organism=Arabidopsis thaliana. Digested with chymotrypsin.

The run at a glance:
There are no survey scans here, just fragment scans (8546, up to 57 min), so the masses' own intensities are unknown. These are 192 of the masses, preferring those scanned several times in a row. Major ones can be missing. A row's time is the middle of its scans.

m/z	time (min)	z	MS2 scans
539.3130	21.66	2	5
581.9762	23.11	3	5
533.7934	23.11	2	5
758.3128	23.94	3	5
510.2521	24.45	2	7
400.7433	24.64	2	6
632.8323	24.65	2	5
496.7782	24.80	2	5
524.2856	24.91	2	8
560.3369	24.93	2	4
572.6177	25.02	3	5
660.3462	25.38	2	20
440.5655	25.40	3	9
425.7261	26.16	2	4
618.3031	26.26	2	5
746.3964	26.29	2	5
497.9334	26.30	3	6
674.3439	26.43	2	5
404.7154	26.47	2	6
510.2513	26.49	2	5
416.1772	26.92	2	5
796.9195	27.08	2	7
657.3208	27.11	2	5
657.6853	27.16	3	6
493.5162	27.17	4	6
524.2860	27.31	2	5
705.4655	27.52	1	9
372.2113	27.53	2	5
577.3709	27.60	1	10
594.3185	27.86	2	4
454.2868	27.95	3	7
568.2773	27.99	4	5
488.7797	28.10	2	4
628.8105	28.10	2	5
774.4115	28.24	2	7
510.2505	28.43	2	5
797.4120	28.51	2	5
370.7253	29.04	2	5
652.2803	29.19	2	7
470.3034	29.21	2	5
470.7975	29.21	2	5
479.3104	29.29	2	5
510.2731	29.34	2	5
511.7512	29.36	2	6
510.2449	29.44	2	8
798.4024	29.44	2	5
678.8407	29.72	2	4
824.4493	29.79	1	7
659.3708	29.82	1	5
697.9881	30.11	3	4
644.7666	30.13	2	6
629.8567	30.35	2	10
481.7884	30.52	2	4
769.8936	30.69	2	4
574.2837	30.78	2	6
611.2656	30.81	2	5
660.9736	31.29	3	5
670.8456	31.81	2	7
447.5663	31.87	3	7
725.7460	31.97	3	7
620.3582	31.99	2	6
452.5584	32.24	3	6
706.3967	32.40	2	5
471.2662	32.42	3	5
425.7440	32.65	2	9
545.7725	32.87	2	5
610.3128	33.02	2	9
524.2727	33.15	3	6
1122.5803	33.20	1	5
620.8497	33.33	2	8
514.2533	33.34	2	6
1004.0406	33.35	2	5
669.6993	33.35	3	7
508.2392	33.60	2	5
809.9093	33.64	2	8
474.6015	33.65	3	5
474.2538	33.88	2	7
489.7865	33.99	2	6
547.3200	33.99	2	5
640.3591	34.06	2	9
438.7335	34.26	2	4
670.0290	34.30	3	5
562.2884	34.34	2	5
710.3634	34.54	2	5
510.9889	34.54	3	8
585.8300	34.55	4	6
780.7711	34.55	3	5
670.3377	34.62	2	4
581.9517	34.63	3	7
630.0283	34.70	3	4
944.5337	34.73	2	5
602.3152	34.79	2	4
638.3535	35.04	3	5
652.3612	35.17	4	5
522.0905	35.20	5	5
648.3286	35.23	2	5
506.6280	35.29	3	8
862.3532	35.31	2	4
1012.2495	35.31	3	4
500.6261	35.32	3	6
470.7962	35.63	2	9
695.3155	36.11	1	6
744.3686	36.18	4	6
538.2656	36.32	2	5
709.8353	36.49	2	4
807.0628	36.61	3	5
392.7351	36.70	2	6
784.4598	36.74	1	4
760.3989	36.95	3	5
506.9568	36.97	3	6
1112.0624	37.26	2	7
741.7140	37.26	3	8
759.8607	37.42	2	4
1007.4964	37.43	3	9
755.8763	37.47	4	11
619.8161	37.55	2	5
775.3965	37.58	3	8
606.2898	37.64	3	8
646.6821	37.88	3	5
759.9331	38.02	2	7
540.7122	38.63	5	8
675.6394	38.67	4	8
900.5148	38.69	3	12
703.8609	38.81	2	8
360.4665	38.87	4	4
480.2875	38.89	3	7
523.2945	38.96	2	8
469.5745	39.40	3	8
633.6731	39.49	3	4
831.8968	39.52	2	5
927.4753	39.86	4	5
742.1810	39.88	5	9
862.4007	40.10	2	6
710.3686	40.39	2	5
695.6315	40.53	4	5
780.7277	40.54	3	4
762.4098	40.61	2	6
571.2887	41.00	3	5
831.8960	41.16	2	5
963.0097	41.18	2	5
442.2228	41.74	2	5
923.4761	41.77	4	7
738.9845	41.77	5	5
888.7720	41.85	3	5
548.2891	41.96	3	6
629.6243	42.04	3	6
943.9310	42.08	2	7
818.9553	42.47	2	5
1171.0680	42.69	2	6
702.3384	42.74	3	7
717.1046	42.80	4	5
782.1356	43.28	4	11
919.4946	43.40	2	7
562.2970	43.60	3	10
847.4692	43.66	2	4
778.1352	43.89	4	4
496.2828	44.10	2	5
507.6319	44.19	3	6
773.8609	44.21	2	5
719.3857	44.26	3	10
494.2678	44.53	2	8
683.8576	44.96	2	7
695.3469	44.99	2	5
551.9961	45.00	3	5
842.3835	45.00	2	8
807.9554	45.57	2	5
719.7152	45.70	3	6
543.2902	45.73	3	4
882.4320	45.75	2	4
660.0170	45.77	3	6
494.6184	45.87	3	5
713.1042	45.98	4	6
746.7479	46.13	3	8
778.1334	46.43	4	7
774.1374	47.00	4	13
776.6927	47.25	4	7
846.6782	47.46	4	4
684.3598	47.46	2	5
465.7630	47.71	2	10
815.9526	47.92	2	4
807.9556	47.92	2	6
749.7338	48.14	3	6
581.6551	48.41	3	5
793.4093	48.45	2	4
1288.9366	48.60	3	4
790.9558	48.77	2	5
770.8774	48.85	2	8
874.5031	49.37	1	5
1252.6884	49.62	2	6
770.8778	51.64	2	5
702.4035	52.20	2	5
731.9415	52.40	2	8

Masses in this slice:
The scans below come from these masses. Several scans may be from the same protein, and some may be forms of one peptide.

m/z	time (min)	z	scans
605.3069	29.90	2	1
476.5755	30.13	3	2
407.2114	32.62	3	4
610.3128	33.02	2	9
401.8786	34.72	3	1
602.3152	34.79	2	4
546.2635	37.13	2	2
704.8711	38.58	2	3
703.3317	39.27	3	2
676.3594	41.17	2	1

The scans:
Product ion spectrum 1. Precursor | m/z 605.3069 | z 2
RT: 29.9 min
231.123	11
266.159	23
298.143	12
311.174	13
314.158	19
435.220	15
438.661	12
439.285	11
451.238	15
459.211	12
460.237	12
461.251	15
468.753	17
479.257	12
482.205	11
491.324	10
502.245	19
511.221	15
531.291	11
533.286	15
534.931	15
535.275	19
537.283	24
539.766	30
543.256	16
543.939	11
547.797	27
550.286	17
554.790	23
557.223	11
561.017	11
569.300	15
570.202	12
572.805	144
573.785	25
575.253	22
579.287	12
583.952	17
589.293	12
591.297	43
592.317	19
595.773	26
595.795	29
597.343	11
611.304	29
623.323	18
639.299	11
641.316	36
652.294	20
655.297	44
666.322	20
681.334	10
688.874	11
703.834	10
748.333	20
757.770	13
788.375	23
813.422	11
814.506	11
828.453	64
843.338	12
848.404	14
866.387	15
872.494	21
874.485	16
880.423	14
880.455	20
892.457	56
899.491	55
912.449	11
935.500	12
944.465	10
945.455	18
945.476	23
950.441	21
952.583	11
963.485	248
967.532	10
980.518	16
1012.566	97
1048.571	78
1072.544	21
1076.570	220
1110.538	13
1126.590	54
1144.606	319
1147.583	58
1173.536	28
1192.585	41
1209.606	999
Peptide candidates:
  HKRM(+15.99)PPEAID - 99%
Ions assigned: 641.316 -> y6, 944.465 -> y8, 1072.544 -> y9, 266.159 -> b2, 569.300 -> b4, 892.457 -> b7, 963.485 -> b8, 1076.570 -> b9, 880.455 -> y8-CH4SO, 828.453 -> b7-CH4SO, 899.491 -> b8-CH4SO, 945.476 -> b8-H2O, 1012.566 -> b9-CH4SO, 1048.571 -> a9, 1209.606 -> p

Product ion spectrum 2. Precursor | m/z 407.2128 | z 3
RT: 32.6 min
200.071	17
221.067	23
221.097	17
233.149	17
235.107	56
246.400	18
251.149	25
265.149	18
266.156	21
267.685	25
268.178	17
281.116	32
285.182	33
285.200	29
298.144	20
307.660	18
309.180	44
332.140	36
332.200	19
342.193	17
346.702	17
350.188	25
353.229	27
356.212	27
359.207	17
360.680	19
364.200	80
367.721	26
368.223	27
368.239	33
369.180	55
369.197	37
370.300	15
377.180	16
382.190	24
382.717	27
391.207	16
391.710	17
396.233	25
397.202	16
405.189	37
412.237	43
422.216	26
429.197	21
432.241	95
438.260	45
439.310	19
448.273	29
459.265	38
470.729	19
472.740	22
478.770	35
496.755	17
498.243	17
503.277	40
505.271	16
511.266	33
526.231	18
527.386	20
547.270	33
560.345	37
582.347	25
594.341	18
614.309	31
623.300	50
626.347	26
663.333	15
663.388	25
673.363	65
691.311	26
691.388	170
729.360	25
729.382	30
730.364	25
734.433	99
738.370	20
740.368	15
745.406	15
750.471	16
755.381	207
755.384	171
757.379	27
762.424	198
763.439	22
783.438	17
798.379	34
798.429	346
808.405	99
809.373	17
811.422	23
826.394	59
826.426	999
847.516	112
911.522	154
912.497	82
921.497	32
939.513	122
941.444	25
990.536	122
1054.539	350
Peptide candidates:
  KRM(+15.99)PPEAIDF - 99%
Ions assigned: 281.116 -> y2, 432.241 -> b3, 265.149 -> b4^2, 626.347 -> b5, 755.384 -> b6, 826.426 -> b7, 939.513 -> b8, 1054.539 -> b9, 268.178 -> b2-NH3, 368.239 -> b3-CH4SO, 691.388 -> b6-CH4SO, 738.370 -> b6-NH3, 369.197 -> b6-H2O^2, 762.424 -> b7-CH4SO, 921.497 -> b8-H2O, 990.536 -> b9-CH4SO, 798.429 -> a7, 911.522 -> a8, 429.197 -> int. EAID

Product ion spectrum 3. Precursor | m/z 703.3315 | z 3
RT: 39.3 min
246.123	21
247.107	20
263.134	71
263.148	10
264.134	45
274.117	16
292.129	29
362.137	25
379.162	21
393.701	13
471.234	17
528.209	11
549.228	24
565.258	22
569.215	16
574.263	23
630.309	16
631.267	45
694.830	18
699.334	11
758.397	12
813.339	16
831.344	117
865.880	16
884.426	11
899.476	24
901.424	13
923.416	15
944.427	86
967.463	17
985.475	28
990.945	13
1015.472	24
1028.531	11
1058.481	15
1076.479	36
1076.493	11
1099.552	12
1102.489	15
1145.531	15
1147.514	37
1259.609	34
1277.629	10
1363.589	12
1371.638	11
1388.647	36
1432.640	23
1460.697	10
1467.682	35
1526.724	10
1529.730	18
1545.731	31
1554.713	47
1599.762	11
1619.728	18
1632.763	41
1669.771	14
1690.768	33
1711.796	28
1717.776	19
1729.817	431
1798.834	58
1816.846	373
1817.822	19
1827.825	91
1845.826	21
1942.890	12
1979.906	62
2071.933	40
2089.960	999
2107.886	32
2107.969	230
Peptide candidates:
  QYSPSLRC(+57.02)TALEAC(+57.02)AHPF - 99%
Ions assigned: 471.234 -> y4, 631.267 -> y5, 831.344 -> y7, 944.427 -> y8, 1015.472 -> y9, 1432.640 -> y12, 1545.731 -> y13, 1632.763 -> y14, 1729.817 -> y15, 1816.846 -> y16, 1979.906 -> y17, 292.129 -> b2, 379.162 -> b3, 1277.629 -> b11, 1845.826 -> b16, 923.416 -> b16^2, 1942.890 -> b17, 813.339 -> y7-H2O, 1711.796 -> y15-H2O, 1798.834 -> y16-H2O, 274.117 -> b2-H2O, 362.137 -> b3-NH3, 1076.479 -> b9-NH3, 1147.514 -> b10-NH3, 574.263 -> b10-NH3^2, 1259.609 -> b11-H2O, 630.309 -> b11-H2O^2, 1388.647 -> b12-H2O, 694.830 -> b12-H2O^2, 1460.697 -> b13-NH3, 1619.728 -> b14-H2O, 1690.768 -> b15-H2O, 1827.825 -> b16-H2O, 264.134 -> a2, 2107.969 -> p

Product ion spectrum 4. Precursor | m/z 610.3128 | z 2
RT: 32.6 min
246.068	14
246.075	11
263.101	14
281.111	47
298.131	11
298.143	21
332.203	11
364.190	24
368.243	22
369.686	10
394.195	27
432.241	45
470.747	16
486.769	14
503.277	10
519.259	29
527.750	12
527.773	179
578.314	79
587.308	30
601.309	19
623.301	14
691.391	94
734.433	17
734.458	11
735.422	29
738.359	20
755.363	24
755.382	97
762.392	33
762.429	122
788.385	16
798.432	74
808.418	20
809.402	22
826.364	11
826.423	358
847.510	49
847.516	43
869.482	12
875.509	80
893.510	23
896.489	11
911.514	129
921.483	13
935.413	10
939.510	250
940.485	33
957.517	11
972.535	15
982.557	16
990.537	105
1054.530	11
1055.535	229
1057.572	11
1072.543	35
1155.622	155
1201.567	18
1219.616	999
Same neutral mass as scan 2, at another charge and at about the same time. Shared peaks include that scan's b3, b6, b7, b8, b9 and y2.
Peptide candidates:
  KRM(+15.99)PPEAIDF - 99%
Ions assigned: 281.111 -> y2, 394.195 -> y3, 788.385 -> y7, 935.413 -> y8, 432.241 -> b3, 755.382 -> b6, 826.423 -> b7, 939.510 -> b8, 1054.530 -> b9, 527.773 -> b9^2, 263.101 -> y2-H2O, 691.391 -> b6-CH4SO, 738.359 -> b6-NH3, 369.686 -> b6-NH3^2, 762.429 -> b7-CH4SO, 808.418 -> b7-H2O, 809.402 -> b7-NH3, 875.509 -> b8-CH4SO, 921.483 -> b8-H2O, 990.537 -> b9-CH4SO, 519.259 -> b9-NH3^2, 798.432 -> a7, 911.514 -> a8, 601.309 -> p-H2O^2, 1219.616 -> p, 623.301 -> int. PPEAID

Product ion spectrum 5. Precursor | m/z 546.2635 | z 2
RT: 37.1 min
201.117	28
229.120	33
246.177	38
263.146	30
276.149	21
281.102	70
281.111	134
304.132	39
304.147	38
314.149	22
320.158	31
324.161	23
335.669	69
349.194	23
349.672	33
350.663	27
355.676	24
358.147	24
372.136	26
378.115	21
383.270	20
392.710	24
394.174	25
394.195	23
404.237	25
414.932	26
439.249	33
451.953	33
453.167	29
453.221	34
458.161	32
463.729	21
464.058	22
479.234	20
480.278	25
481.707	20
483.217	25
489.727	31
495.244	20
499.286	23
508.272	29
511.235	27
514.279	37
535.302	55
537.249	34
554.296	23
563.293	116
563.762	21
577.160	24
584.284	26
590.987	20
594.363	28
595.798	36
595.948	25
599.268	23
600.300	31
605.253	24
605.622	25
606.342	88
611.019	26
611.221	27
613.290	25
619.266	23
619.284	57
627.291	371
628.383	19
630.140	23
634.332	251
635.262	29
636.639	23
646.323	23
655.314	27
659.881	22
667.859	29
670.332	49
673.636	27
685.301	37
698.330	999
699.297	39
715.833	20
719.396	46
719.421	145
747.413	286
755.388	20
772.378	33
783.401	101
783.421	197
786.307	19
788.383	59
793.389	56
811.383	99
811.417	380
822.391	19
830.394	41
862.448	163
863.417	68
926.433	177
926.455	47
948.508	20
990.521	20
Against scan 4, the neutral mass is about 128.10 Da lighter. The peaks in common include scan 4's y2, y3 and y7. Moved by the same mass: that scan's b3 to 304.147 (b2 here), b6 to 627.291 (b5 here), b7 to 698.330 (b6 here), b8 to 811.417 (b7 here), b9 to 926.433 (b8 here).
Peptide candidates:
  RM(+15.99)PPEAIDF - 98%
Ions assigned: 281.111 -> y2, 394.195 -> y3, 788.383 -> y7, 304.147 -> b2, 627.291 -> b5, 314.149 -> b5^2, 698.330 -> b6, 349.672 -> b6^2, 811.417 -> b7, 926.433 -> b8, 463.729 -> b8^2, 563.293 -> b5-CH4SO, 634.332 -> b6-CH4SO, 747.413 -> b7-CH4SO, 793.389 -> b7-H2O, 862.448 -> b8-CH4SO, 276.149 -> a2, 670.332 -> a6, 783.421 -> a7, 537.249 -> p-H2O^2

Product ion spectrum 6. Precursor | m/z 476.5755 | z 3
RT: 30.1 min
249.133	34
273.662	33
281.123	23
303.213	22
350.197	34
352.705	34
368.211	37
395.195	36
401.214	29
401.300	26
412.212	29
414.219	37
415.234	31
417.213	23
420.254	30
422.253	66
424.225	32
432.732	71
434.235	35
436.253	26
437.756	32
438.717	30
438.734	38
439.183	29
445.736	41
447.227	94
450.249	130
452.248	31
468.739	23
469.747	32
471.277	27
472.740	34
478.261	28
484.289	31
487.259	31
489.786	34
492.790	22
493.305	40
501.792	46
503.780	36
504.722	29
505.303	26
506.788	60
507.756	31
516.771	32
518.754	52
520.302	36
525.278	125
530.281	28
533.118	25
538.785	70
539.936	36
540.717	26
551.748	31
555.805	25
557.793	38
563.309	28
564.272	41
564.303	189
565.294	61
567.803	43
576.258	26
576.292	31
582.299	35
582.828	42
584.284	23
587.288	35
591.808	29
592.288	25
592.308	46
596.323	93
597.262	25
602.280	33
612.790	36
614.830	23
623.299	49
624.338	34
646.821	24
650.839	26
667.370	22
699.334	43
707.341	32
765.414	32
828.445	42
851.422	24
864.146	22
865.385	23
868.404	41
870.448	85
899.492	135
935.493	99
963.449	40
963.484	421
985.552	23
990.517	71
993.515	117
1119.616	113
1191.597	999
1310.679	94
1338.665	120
Peptide candidates: no reliable match

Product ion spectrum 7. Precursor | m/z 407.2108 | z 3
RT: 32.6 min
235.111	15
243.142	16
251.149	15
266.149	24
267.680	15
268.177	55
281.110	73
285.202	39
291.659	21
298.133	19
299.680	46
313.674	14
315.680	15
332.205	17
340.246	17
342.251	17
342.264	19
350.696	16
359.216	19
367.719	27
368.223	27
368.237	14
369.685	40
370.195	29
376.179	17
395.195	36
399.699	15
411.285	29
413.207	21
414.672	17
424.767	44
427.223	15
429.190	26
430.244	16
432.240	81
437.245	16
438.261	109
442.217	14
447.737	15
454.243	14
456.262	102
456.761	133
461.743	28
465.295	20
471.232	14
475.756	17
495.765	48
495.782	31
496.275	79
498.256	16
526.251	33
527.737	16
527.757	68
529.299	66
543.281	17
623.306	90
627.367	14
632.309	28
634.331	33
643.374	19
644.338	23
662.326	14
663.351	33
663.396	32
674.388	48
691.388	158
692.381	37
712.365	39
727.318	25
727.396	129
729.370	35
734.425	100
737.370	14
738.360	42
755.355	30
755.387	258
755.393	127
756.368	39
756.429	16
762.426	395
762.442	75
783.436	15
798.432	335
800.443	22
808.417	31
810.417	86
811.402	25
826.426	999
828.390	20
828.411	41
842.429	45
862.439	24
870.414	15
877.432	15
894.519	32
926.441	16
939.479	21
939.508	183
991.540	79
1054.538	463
Same neutral mass as scan 4, at another charge and at about the same time. Recurring here: scan 4's b3, b6, b7, b8, b9 and y2.
Peptide candidates:
  KRM(+15.99)PPEAIDF - 99%
Ions assigned: 281.110 -> y2, 285.202 -> b2, 432.240 -> b3, 529.299 -> b4, 313.674 -> b5^2, 755.387 -> b6, 826.426 -> b7, 939.508 -> b8, 1054.538 -> b9, 268.177 -> b2-NH3, 465.295 -> b4-CH4SO, 691.388 -> b6-CH4SO, 737.370 -> b6-H2O, 738.360 -> b6-NH3, 369.685 -> b6-NH3^2, 762.426 -> b7-CH4SO, 808.417 -> b7-H2O, 461.743 -> b8-NH3^2, 727.396 -> a6, 798.432 -> a7, 395.195 -> int. PPEA, 526.251 -> int. PEAID, 623.306 -> int. PPEAID

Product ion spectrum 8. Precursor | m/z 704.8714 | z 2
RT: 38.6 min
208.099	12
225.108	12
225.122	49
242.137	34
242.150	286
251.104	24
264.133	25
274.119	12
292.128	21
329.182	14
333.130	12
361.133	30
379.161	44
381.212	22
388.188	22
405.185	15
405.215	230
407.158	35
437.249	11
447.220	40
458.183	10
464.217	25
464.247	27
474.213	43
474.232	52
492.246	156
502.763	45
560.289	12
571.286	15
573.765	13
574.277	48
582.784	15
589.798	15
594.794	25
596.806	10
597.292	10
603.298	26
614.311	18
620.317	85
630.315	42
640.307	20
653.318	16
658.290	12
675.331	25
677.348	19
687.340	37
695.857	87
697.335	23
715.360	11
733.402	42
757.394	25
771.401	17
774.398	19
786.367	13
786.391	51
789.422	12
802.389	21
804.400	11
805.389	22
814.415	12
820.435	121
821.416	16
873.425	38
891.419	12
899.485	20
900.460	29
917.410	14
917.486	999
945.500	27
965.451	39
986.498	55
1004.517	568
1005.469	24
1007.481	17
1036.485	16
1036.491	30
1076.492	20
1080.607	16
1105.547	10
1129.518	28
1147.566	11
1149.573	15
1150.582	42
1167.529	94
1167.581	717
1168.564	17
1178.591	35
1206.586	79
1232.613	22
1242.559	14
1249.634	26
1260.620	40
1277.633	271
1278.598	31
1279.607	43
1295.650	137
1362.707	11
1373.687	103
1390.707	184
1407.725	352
Peptide candidates:
  LQYSPSLRC(+57.02)TAL - 99%
Ions assigned: 464.217 -> y4, 620.317 -> y5, 733.402 -> y6, 820.435 -> y7, 917.486 -> y8, 1004.517 -> y9, 502.763 -> y9^2, 1167.581 -> y10, 1295.650 -> y11, 242.150 -> b2, 405.215 -> b3, 492.246 -> b4, 789.422 -> b7, 1105.547 -> b9, 1206.586 -> b10, 1277.633 -> b11, 603.298 -> y5-NH3, 899.485 -> y8-H2O, 900.460 -> y8-NH3, 986.498 -> y9-H2O, 1149.573 -> y10-H2O, 225.122 -> b2-NH3, 388.188 -> b3-NH3, 474.232 -> b4-H2O, 571.286 -> b5-H2O, 771.401 -> b7-H2O, 594.794 -> b10-H2O^2, 1260.620 -> b11-NH3, 630.315 -> b11-H2O^2, 464.247 -> a4, 1178.591 -> a10, 1249.634 -> a11, 695.857 -> p-H2O^2, 251.104 -> int. YS, 264.133 -> int. QY-CO, 292.128 -> int. QY, 379.161 -> int. QYS, 614.311 -> int. PSLRC(+57.02), 715.360 -> int. PSLRC(+57.02)T

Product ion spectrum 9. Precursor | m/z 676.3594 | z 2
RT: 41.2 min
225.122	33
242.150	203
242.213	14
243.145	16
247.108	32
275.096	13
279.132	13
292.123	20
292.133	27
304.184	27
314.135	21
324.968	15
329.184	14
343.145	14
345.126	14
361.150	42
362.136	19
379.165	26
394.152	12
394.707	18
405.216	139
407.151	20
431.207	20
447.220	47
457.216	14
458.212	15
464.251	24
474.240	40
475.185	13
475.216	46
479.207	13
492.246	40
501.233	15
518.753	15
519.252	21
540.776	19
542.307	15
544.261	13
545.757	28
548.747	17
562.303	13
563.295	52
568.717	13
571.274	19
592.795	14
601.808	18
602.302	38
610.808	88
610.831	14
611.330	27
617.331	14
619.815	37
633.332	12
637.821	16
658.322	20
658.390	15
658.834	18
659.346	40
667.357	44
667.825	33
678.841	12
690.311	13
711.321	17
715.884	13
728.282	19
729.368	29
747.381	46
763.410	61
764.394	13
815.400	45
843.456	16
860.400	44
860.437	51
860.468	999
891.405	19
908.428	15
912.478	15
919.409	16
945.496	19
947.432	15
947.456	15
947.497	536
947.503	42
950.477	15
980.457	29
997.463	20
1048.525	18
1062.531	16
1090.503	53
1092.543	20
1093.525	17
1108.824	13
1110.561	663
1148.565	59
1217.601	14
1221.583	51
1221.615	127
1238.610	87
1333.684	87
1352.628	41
Compared with scan 8, this peptide measures about 57.02 Da lighter. The peaks in common include that scan's b2, b3 and b4. Shifted by that mass: that scan's b9 to 1048.525, y5 to 563.295, y7 to 763.410, y8 to 860.468, y9 to 947.497.
Peptide candidates:
  LQYSPSLRCTAL - 99%
Ions assigned: 304.184 -> y3, 563.295 -> y5, 763.410 -> y7, 860.468 -> y8, 947.497 -> y9, 1110.561 -> y10, 1238.610 -> y11, 619.815 -> y11^2, 242.150 -> b2, 405.216 -> b3, 492.246 -> b4, 1048.525 -> b9, 610.808 -> b11^2, 659.346 -> y6-NH3, 1092.543 -> y10-H2O, 1093.525 -> y10-NH3, 1221.583 -> y11-NH3, 225.122 -> b2-NH3, 474.240 -> b4-H2O, 475.216 -> b4-NH3, 658.322 -> b6-H2O, 464.251 -> b8-H2O^2, 601.808 -> b11-H2O^2, 602.302 -> b11-NH3^2, 667.357 -> p-H2O^2

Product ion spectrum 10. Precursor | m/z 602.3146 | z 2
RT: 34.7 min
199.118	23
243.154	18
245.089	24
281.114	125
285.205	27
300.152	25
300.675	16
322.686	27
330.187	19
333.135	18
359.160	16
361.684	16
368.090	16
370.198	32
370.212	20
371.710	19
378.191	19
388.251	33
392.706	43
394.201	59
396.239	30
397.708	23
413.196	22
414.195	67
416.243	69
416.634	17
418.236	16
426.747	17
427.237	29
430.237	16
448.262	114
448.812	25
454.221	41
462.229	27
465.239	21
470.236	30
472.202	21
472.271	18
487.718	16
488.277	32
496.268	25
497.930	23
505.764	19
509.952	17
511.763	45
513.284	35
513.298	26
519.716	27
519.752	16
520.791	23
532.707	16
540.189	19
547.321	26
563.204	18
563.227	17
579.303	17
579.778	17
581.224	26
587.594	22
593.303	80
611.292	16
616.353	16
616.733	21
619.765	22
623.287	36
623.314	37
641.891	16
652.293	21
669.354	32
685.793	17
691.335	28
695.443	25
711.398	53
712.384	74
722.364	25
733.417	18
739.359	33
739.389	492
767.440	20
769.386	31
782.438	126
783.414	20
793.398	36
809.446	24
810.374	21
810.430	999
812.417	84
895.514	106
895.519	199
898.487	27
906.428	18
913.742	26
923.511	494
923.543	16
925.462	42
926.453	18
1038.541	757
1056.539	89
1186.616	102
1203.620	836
Against scan 7, the neutral mass is about 16.00 Da lighter. Shared peaks include scan 7's b2 and y2. Moved by the same mass: that scan's b3 to 416.243, b4 to 513.298, b6 to 739.389, b7 to 810.430, b8 to 923.511.
Peptide candidates:
  KRMPPEAIDF - 99%
Ions assigned: 281.114 -> y2, 394.201 -> y3, 465.239 -> y4, 691.335 -> y6, 285.205 -> b2, 416.243 -> b3, 513.298 -> b4, 739.389 -> b6, 370.198 -> b6^2, 810.430 -> b7, 923.511 -> b8, 1038.541 -> b9, 496.268 -> b4-NH3, 722.364 -> b6-NH3, 361.684 -> b6-NH3^2, 793.398 -> b7-NH3, 388.251 -> a3, 711.398 -> a6, 782.438 -> a7, 895.519 -> a8, 593.303 -> p-H2O^2, 1203.620 -> p

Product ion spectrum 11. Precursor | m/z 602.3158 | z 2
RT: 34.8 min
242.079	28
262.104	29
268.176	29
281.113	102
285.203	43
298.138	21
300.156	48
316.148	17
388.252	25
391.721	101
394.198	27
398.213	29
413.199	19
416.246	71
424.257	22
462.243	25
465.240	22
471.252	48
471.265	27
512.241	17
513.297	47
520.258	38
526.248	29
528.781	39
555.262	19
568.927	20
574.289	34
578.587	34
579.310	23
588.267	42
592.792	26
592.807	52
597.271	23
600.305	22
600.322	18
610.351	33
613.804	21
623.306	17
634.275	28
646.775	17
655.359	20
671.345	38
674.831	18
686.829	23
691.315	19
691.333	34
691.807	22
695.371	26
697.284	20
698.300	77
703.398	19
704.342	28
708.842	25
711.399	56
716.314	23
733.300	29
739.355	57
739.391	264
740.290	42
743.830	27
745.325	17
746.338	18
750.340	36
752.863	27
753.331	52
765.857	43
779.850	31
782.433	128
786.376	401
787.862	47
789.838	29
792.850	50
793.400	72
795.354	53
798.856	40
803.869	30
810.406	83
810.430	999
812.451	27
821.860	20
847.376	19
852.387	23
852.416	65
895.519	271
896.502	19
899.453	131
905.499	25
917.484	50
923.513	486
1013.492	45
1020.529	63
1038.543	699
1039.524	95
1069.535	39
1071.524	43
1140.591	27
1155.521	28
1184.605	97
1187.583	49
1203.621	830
Same precursor as scan 10 and at about the same time. Recurring here: scan 10's b6, b7, b8, b9, y2, y3, y4 and y6.
Peptide candidates:
  KRMPPEAIDF - 99%
Ions assigned: 281.113 -> y2, 394.198 -> y3, 465.240 -> y4, 691.333 -> y6, 285.203 -> b2, 416.246 -> b3, 513.297 -> b4, 610.351 -> b5, 739.391 -> b6, 810.430 -> b7, 923.513 -> b8, 1038.543 -> b9, 268.176 -> b2-NH3, 793.400 -> b7-NH3, 905.499 -> b8-H2O, 1020.529 -> b9-H2O, 388.252 -> a3, 711.399 -> a6, 782.433 -> a7, 895.519 -> a8, 1203.621 -> p, 298.138 -> int. PEA, 300.156 -> int. AID, 526.248 -> int. PEAID, 623.306 -> int. PPEAID

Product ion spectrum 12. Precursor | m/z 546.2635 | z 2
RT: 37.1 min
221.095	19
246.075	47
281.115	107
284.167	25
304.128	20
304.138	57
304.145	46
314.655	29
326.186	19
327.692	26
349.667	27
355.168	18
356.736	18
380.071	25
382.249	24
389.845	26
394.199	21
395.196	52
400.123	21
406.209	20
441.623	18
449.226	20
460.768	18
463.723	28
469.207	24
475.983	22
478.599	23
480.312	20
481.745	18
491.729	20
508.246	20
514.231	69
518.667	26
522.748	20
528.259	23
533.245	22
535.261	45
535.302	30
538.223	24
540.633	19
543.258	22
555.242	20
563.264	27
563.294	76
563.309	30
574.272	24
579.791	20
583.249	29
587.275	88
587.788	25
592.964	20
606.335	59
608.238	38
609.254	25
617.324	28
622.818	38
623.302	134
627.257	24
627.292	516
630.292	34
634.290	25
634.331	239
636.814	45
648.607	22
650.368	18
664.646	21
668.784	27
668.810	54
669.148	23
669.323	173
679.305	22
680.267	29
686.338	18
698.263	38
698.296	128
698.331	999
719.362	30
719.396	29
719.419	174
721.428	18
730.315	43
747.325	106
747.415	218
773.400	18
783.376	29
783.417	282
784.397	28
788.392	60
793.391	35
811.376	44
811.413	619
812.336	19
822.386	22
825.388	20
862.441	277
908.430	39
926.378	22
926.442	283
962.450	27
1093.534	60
The same precursor as scan 5 and at about the same time. The peaks in common include that scan's b6, b6^2, b7, b8, b8^2, y2, y3 and y7.
Peptide candidates:
  RM(+15.99)PPEAIDF - 99%
Ions assigned: 281.115 -> y2, 394.199 -> y3, 788.392 -> y7, 304.145 -> b2, 627.292 -> b5, 698.331 -> b6, 349.667 -> b6^2, 811.413 -> b7, 406.209 -> b7^2, 926.442 -> b8, 463.723 -> b8^2, 563.294 -> b5-CH4SO, 634.331 -> b6-CH4SO, 747.415 -> b7-CH4SO, 793.391 -> b7-H2O, 862.441 -> b8-CH4SO, 908.430 -> b8-H2O, 783.417 -> a7, 395.196 -> int. PPEA, 623.302 -> int. PPEAID

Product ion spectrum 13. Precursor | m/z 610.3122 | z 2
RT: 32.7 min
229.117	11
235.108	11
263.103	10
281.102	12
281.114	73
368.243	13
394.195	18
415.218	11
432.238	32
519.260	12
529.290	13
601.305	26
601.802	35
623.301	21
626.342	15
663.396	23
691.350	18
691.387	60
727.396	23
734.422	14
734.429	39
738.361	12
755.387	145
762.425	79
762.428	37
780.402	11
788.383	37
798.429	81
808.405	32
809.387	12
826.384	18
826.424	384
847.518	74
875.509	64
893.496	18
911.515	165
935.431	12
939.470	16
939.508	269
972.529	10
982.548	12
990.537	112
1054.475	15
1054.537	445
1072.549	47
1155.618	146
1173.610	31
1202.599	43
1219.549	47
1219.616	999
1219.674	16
The same neutral mass as scan 7, at another charge and at about the same time. The peaks in common include that scan's b3, b4, b6, b7, b8, b9 and y2.
Peptide candidates:
  KRM(+15.99)PPEAIDF - 99%
Ions assigned: 281.114 -> y2, 394.195 -> y3, 788.383 -> y7, 432.238 -> b3, 529.290 -> b4, 626.342 -> b5, 755.387 -> b6, 826.424 -> b7, 939.508 -> b8, 1054.537 -> b9, 263.103 -> y2-H2O, 368.243 -> b3-CH4SO, 691.387 -> b6-CH4SO, 738.361 -> b6-NH3, 762.425 -> b7-CH4SO, 808.405 -> b7-H2O, 875.509 -> b8-CH4SO, 990.537 -> b9-CH4SO, 519.260 -> b9-NH3^2, 727.396 -> a6, 798.429 -> a7, 911.515 -> a8, 601.305 -> p-H2O^2, 601.802 -> p-NH3^2, 1219.616 -> p, 229.117 -> int. ID, 623.301 -> int. PPEAID

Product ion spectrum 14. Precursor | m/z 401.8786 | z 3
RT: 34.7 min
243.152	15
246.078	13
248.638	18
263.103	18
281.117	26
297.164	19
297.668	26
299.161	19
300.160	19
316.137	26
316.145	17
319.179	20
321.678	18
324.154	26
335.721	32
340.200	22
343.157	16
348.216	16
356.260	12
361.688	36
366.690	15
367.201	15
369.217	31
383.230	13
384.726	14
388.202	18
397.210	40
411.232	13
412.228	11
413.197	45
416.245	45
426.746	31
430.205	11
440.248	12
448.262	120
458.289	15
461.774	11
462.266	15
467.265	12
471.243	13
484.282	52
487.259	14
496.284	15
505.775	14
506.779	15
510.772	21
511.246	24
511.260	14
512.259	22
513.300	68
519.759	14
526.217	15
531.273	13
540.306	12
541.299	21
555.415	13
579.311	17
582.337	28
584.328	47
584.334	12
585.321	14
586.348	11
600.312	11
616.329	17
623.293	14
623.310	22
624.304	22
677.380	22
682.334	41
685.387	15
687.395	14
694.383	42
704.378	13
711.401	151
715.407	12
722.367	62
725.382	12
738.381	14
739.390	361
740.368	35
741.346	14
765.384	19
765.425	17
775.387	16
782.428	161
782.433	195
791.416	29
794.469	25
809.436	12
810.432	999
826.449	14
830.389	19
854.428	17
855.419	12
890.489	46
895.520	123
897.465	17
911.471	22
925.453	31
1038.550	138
The same neutral mass as scan 10, at another charge and at about the same time. The peaks in common include that scan's b3, b4, b6, b7, b9 and y2.
Peptide candidates:
  KRMPPEAIDF - 98%
Ions assigned: 281.117 -> y2, 416.245 -> b3, 513.300 -> b4, 739.390 -> b6, 810.432 -> b7, 462.266 -> b8^2, 1038.550 -> b9, 263.103 -> y2-H2O, 248.638 -> b4-NH3^2, 297.164 -> b5-NH3^2, 722.367 -> b6-NH3, 361.688 -> b6-NH3^2, 397.210 -> b7-NH3^2, 510.772 -> b9-H2O^2, 511.260 -> b9-NH3^2, 711.401 -> a6, 300.160 -> int. AID, 623.310 -> int. PPEAID

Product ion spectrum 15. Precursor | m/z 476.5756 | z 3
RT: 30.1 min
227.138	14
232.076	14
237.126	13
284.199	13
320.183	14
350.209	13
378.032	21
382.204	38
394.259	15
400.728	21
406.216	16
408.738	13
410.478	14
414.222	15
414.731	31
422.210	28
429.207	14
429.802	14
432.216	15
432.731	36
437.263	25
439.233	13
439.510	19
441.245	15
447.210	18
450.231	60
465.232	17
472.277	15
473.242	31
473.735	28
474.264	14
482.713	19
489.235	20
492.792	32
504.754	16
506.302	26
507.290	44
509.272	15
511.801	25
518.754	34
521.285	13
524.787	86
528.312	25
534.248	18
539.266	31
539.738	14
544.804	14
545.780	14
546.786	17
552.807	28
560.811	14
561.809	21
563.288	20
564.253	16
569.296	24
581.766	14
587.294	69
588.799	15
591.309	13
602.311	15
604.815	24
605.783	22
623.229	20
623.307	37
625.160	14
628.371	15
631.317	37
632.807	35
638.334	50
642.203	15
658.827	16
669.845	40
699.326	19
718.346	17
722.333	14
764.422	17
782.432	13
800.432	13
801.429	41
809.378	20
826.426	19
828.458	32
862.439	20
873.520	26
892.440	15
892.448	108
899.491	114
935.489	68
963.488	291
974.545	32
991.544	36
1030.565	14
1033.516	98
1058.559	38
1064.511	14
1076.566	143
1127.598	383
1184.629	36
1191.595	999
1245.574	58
Compared with scan 1, the neutral mass is about 218.11 Da heavier. Recurring here: that scan's b4, b7, b8 and b9.
Peptide candidates:
  HKRM(+15.99)PPEAIDFA - 99%
Ions assigned: 237.126 -> y2, 465.232 -> y4, 569.296 -> b4, 382.204 -> b6^2, 892.448 -> b7, 963.488 -> b8, 1076.566 -> b9, 1191.595 -> b10, 669.845 -> b11^2, 899.491 -> b8-CH4SO, 473.242 -> b8-H2O^2, 473.735 -> b8-NH3^2, 1058.559 -> b9-H2O, 1127.598 -> b10-CH4SO, 587.294 -> b10-H2O^2, 935.489 -> a8, 623.307 -> int. PPEAID

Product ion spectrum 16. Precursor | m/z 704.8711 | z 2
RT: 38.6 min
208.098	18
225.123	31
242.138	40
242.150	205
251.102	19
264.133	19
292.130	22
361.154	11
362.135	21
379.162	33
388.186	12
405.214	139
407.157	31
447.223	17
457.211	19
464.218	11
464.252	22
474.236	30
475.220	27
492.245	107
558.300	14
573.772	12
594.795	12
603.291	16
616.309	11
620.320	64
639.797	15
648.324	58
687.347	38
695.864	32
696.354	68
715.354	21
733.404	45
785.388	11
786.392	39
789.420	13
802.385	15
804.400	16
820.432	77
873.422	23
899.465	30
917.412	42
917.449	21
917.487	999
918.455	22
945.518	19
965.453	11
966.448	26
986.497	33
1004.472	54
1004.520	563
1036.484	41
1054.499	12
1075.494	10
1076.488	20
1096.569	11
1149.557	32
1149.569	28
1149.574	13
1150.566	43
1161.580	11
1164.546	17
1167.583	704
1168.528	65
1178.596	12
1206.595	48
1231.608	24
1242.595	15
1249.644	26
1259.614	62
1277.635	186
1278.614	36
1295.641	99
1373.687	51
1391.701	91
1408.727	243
The same precursor as scan 8 and at about the same time. Shared peaks include that scan's y4, y5, y6, y7, y8, y9, y10 and y11.
Peptide candidates:
  LQYSPSLRC(+57.02)TAL - 99%
Ions assigned: 464.218 -> y4, 620.320 -> y5, 733.404 -> y6, 820.432 -> y7, 917.487 -> y8, 1004.520 -> y9, 1167.583 -> y10, 1295.641 -> y11, 648.324 -> y11^2, 242.150 -> b2, 405.214 -> b3, 492.245 -> b4, 789.420 -> b7, 945.518 -> b8, 1206.595 -> b10, 1277.635 -> b11, 603.291 -> y5-NH3, 1149.574 -> y10-H2O, 1150.566 -> y10-NH3, 1278.614 -> y11-NH3, 225.123 -> b2-NH3, 388.186 -> b3-NH3, 474.236 -> b4-H2O, 475.220 -> b4-NH3, 464.252 -> b8-H2O^2, 594.795 -> b10-H2O^2, 1259.614 -> b11-H2O, 1178.596 -> a10, 1249.644 -> a11, 695.864 -> p-H2O^2, 696.354 -> p-NH3^2, 1408.727 -> p, 251.102 -> int. YS, 264.133 -> int. QY-CO, 292.130 -> int. QY, 361.154 -> int. QYS-H2O, 379.162 -> int. QYS, 715.354 -> int. PSLRC(+57.02)T

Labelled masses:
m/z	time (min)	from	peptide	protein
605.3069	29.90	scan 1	HKRM(+15.99)PPEAID	ASK7 (or a close relative)
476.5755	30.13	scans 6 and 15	HKRM(+15.99)PPEAIDFA	ASK7
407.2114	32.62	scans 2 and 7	KRM(+15.99)PPEAIDF	ASK7
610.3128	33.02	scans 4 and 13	KRM(+15.99)PPEAIDF	ASK7
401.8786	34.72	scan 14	KRMPPEAIDF	ASK7
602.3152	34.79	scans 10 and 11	KRMPPEAIDF	ASK7
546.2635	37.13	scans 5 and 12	RM(+15.99)PPEAIDF	ASK7
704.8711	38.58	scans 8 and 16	LQYSPSLRC(+57.02)TAL	ASK7 (or a close relative)
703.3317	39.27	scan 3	QYSPSLRC(+57.02)TALEAC(+57.02)AHPF	ASK7 (or a close relative)
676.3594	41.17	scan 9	LQYSPSLRCTAL	ASK7 (or a close relative)

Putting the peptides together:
- Scans 1, 2, 3, 4, 5, 7, 8, 9, 10, 11, 12, 13, 14, 15 and 16: 6 peptides of Shaggy-related protein kinase eta (ASK7, Q39011). These scans cover residues 290-301 and 305-323 of its 380 residues. 3 of the peptides could also come from a close relative.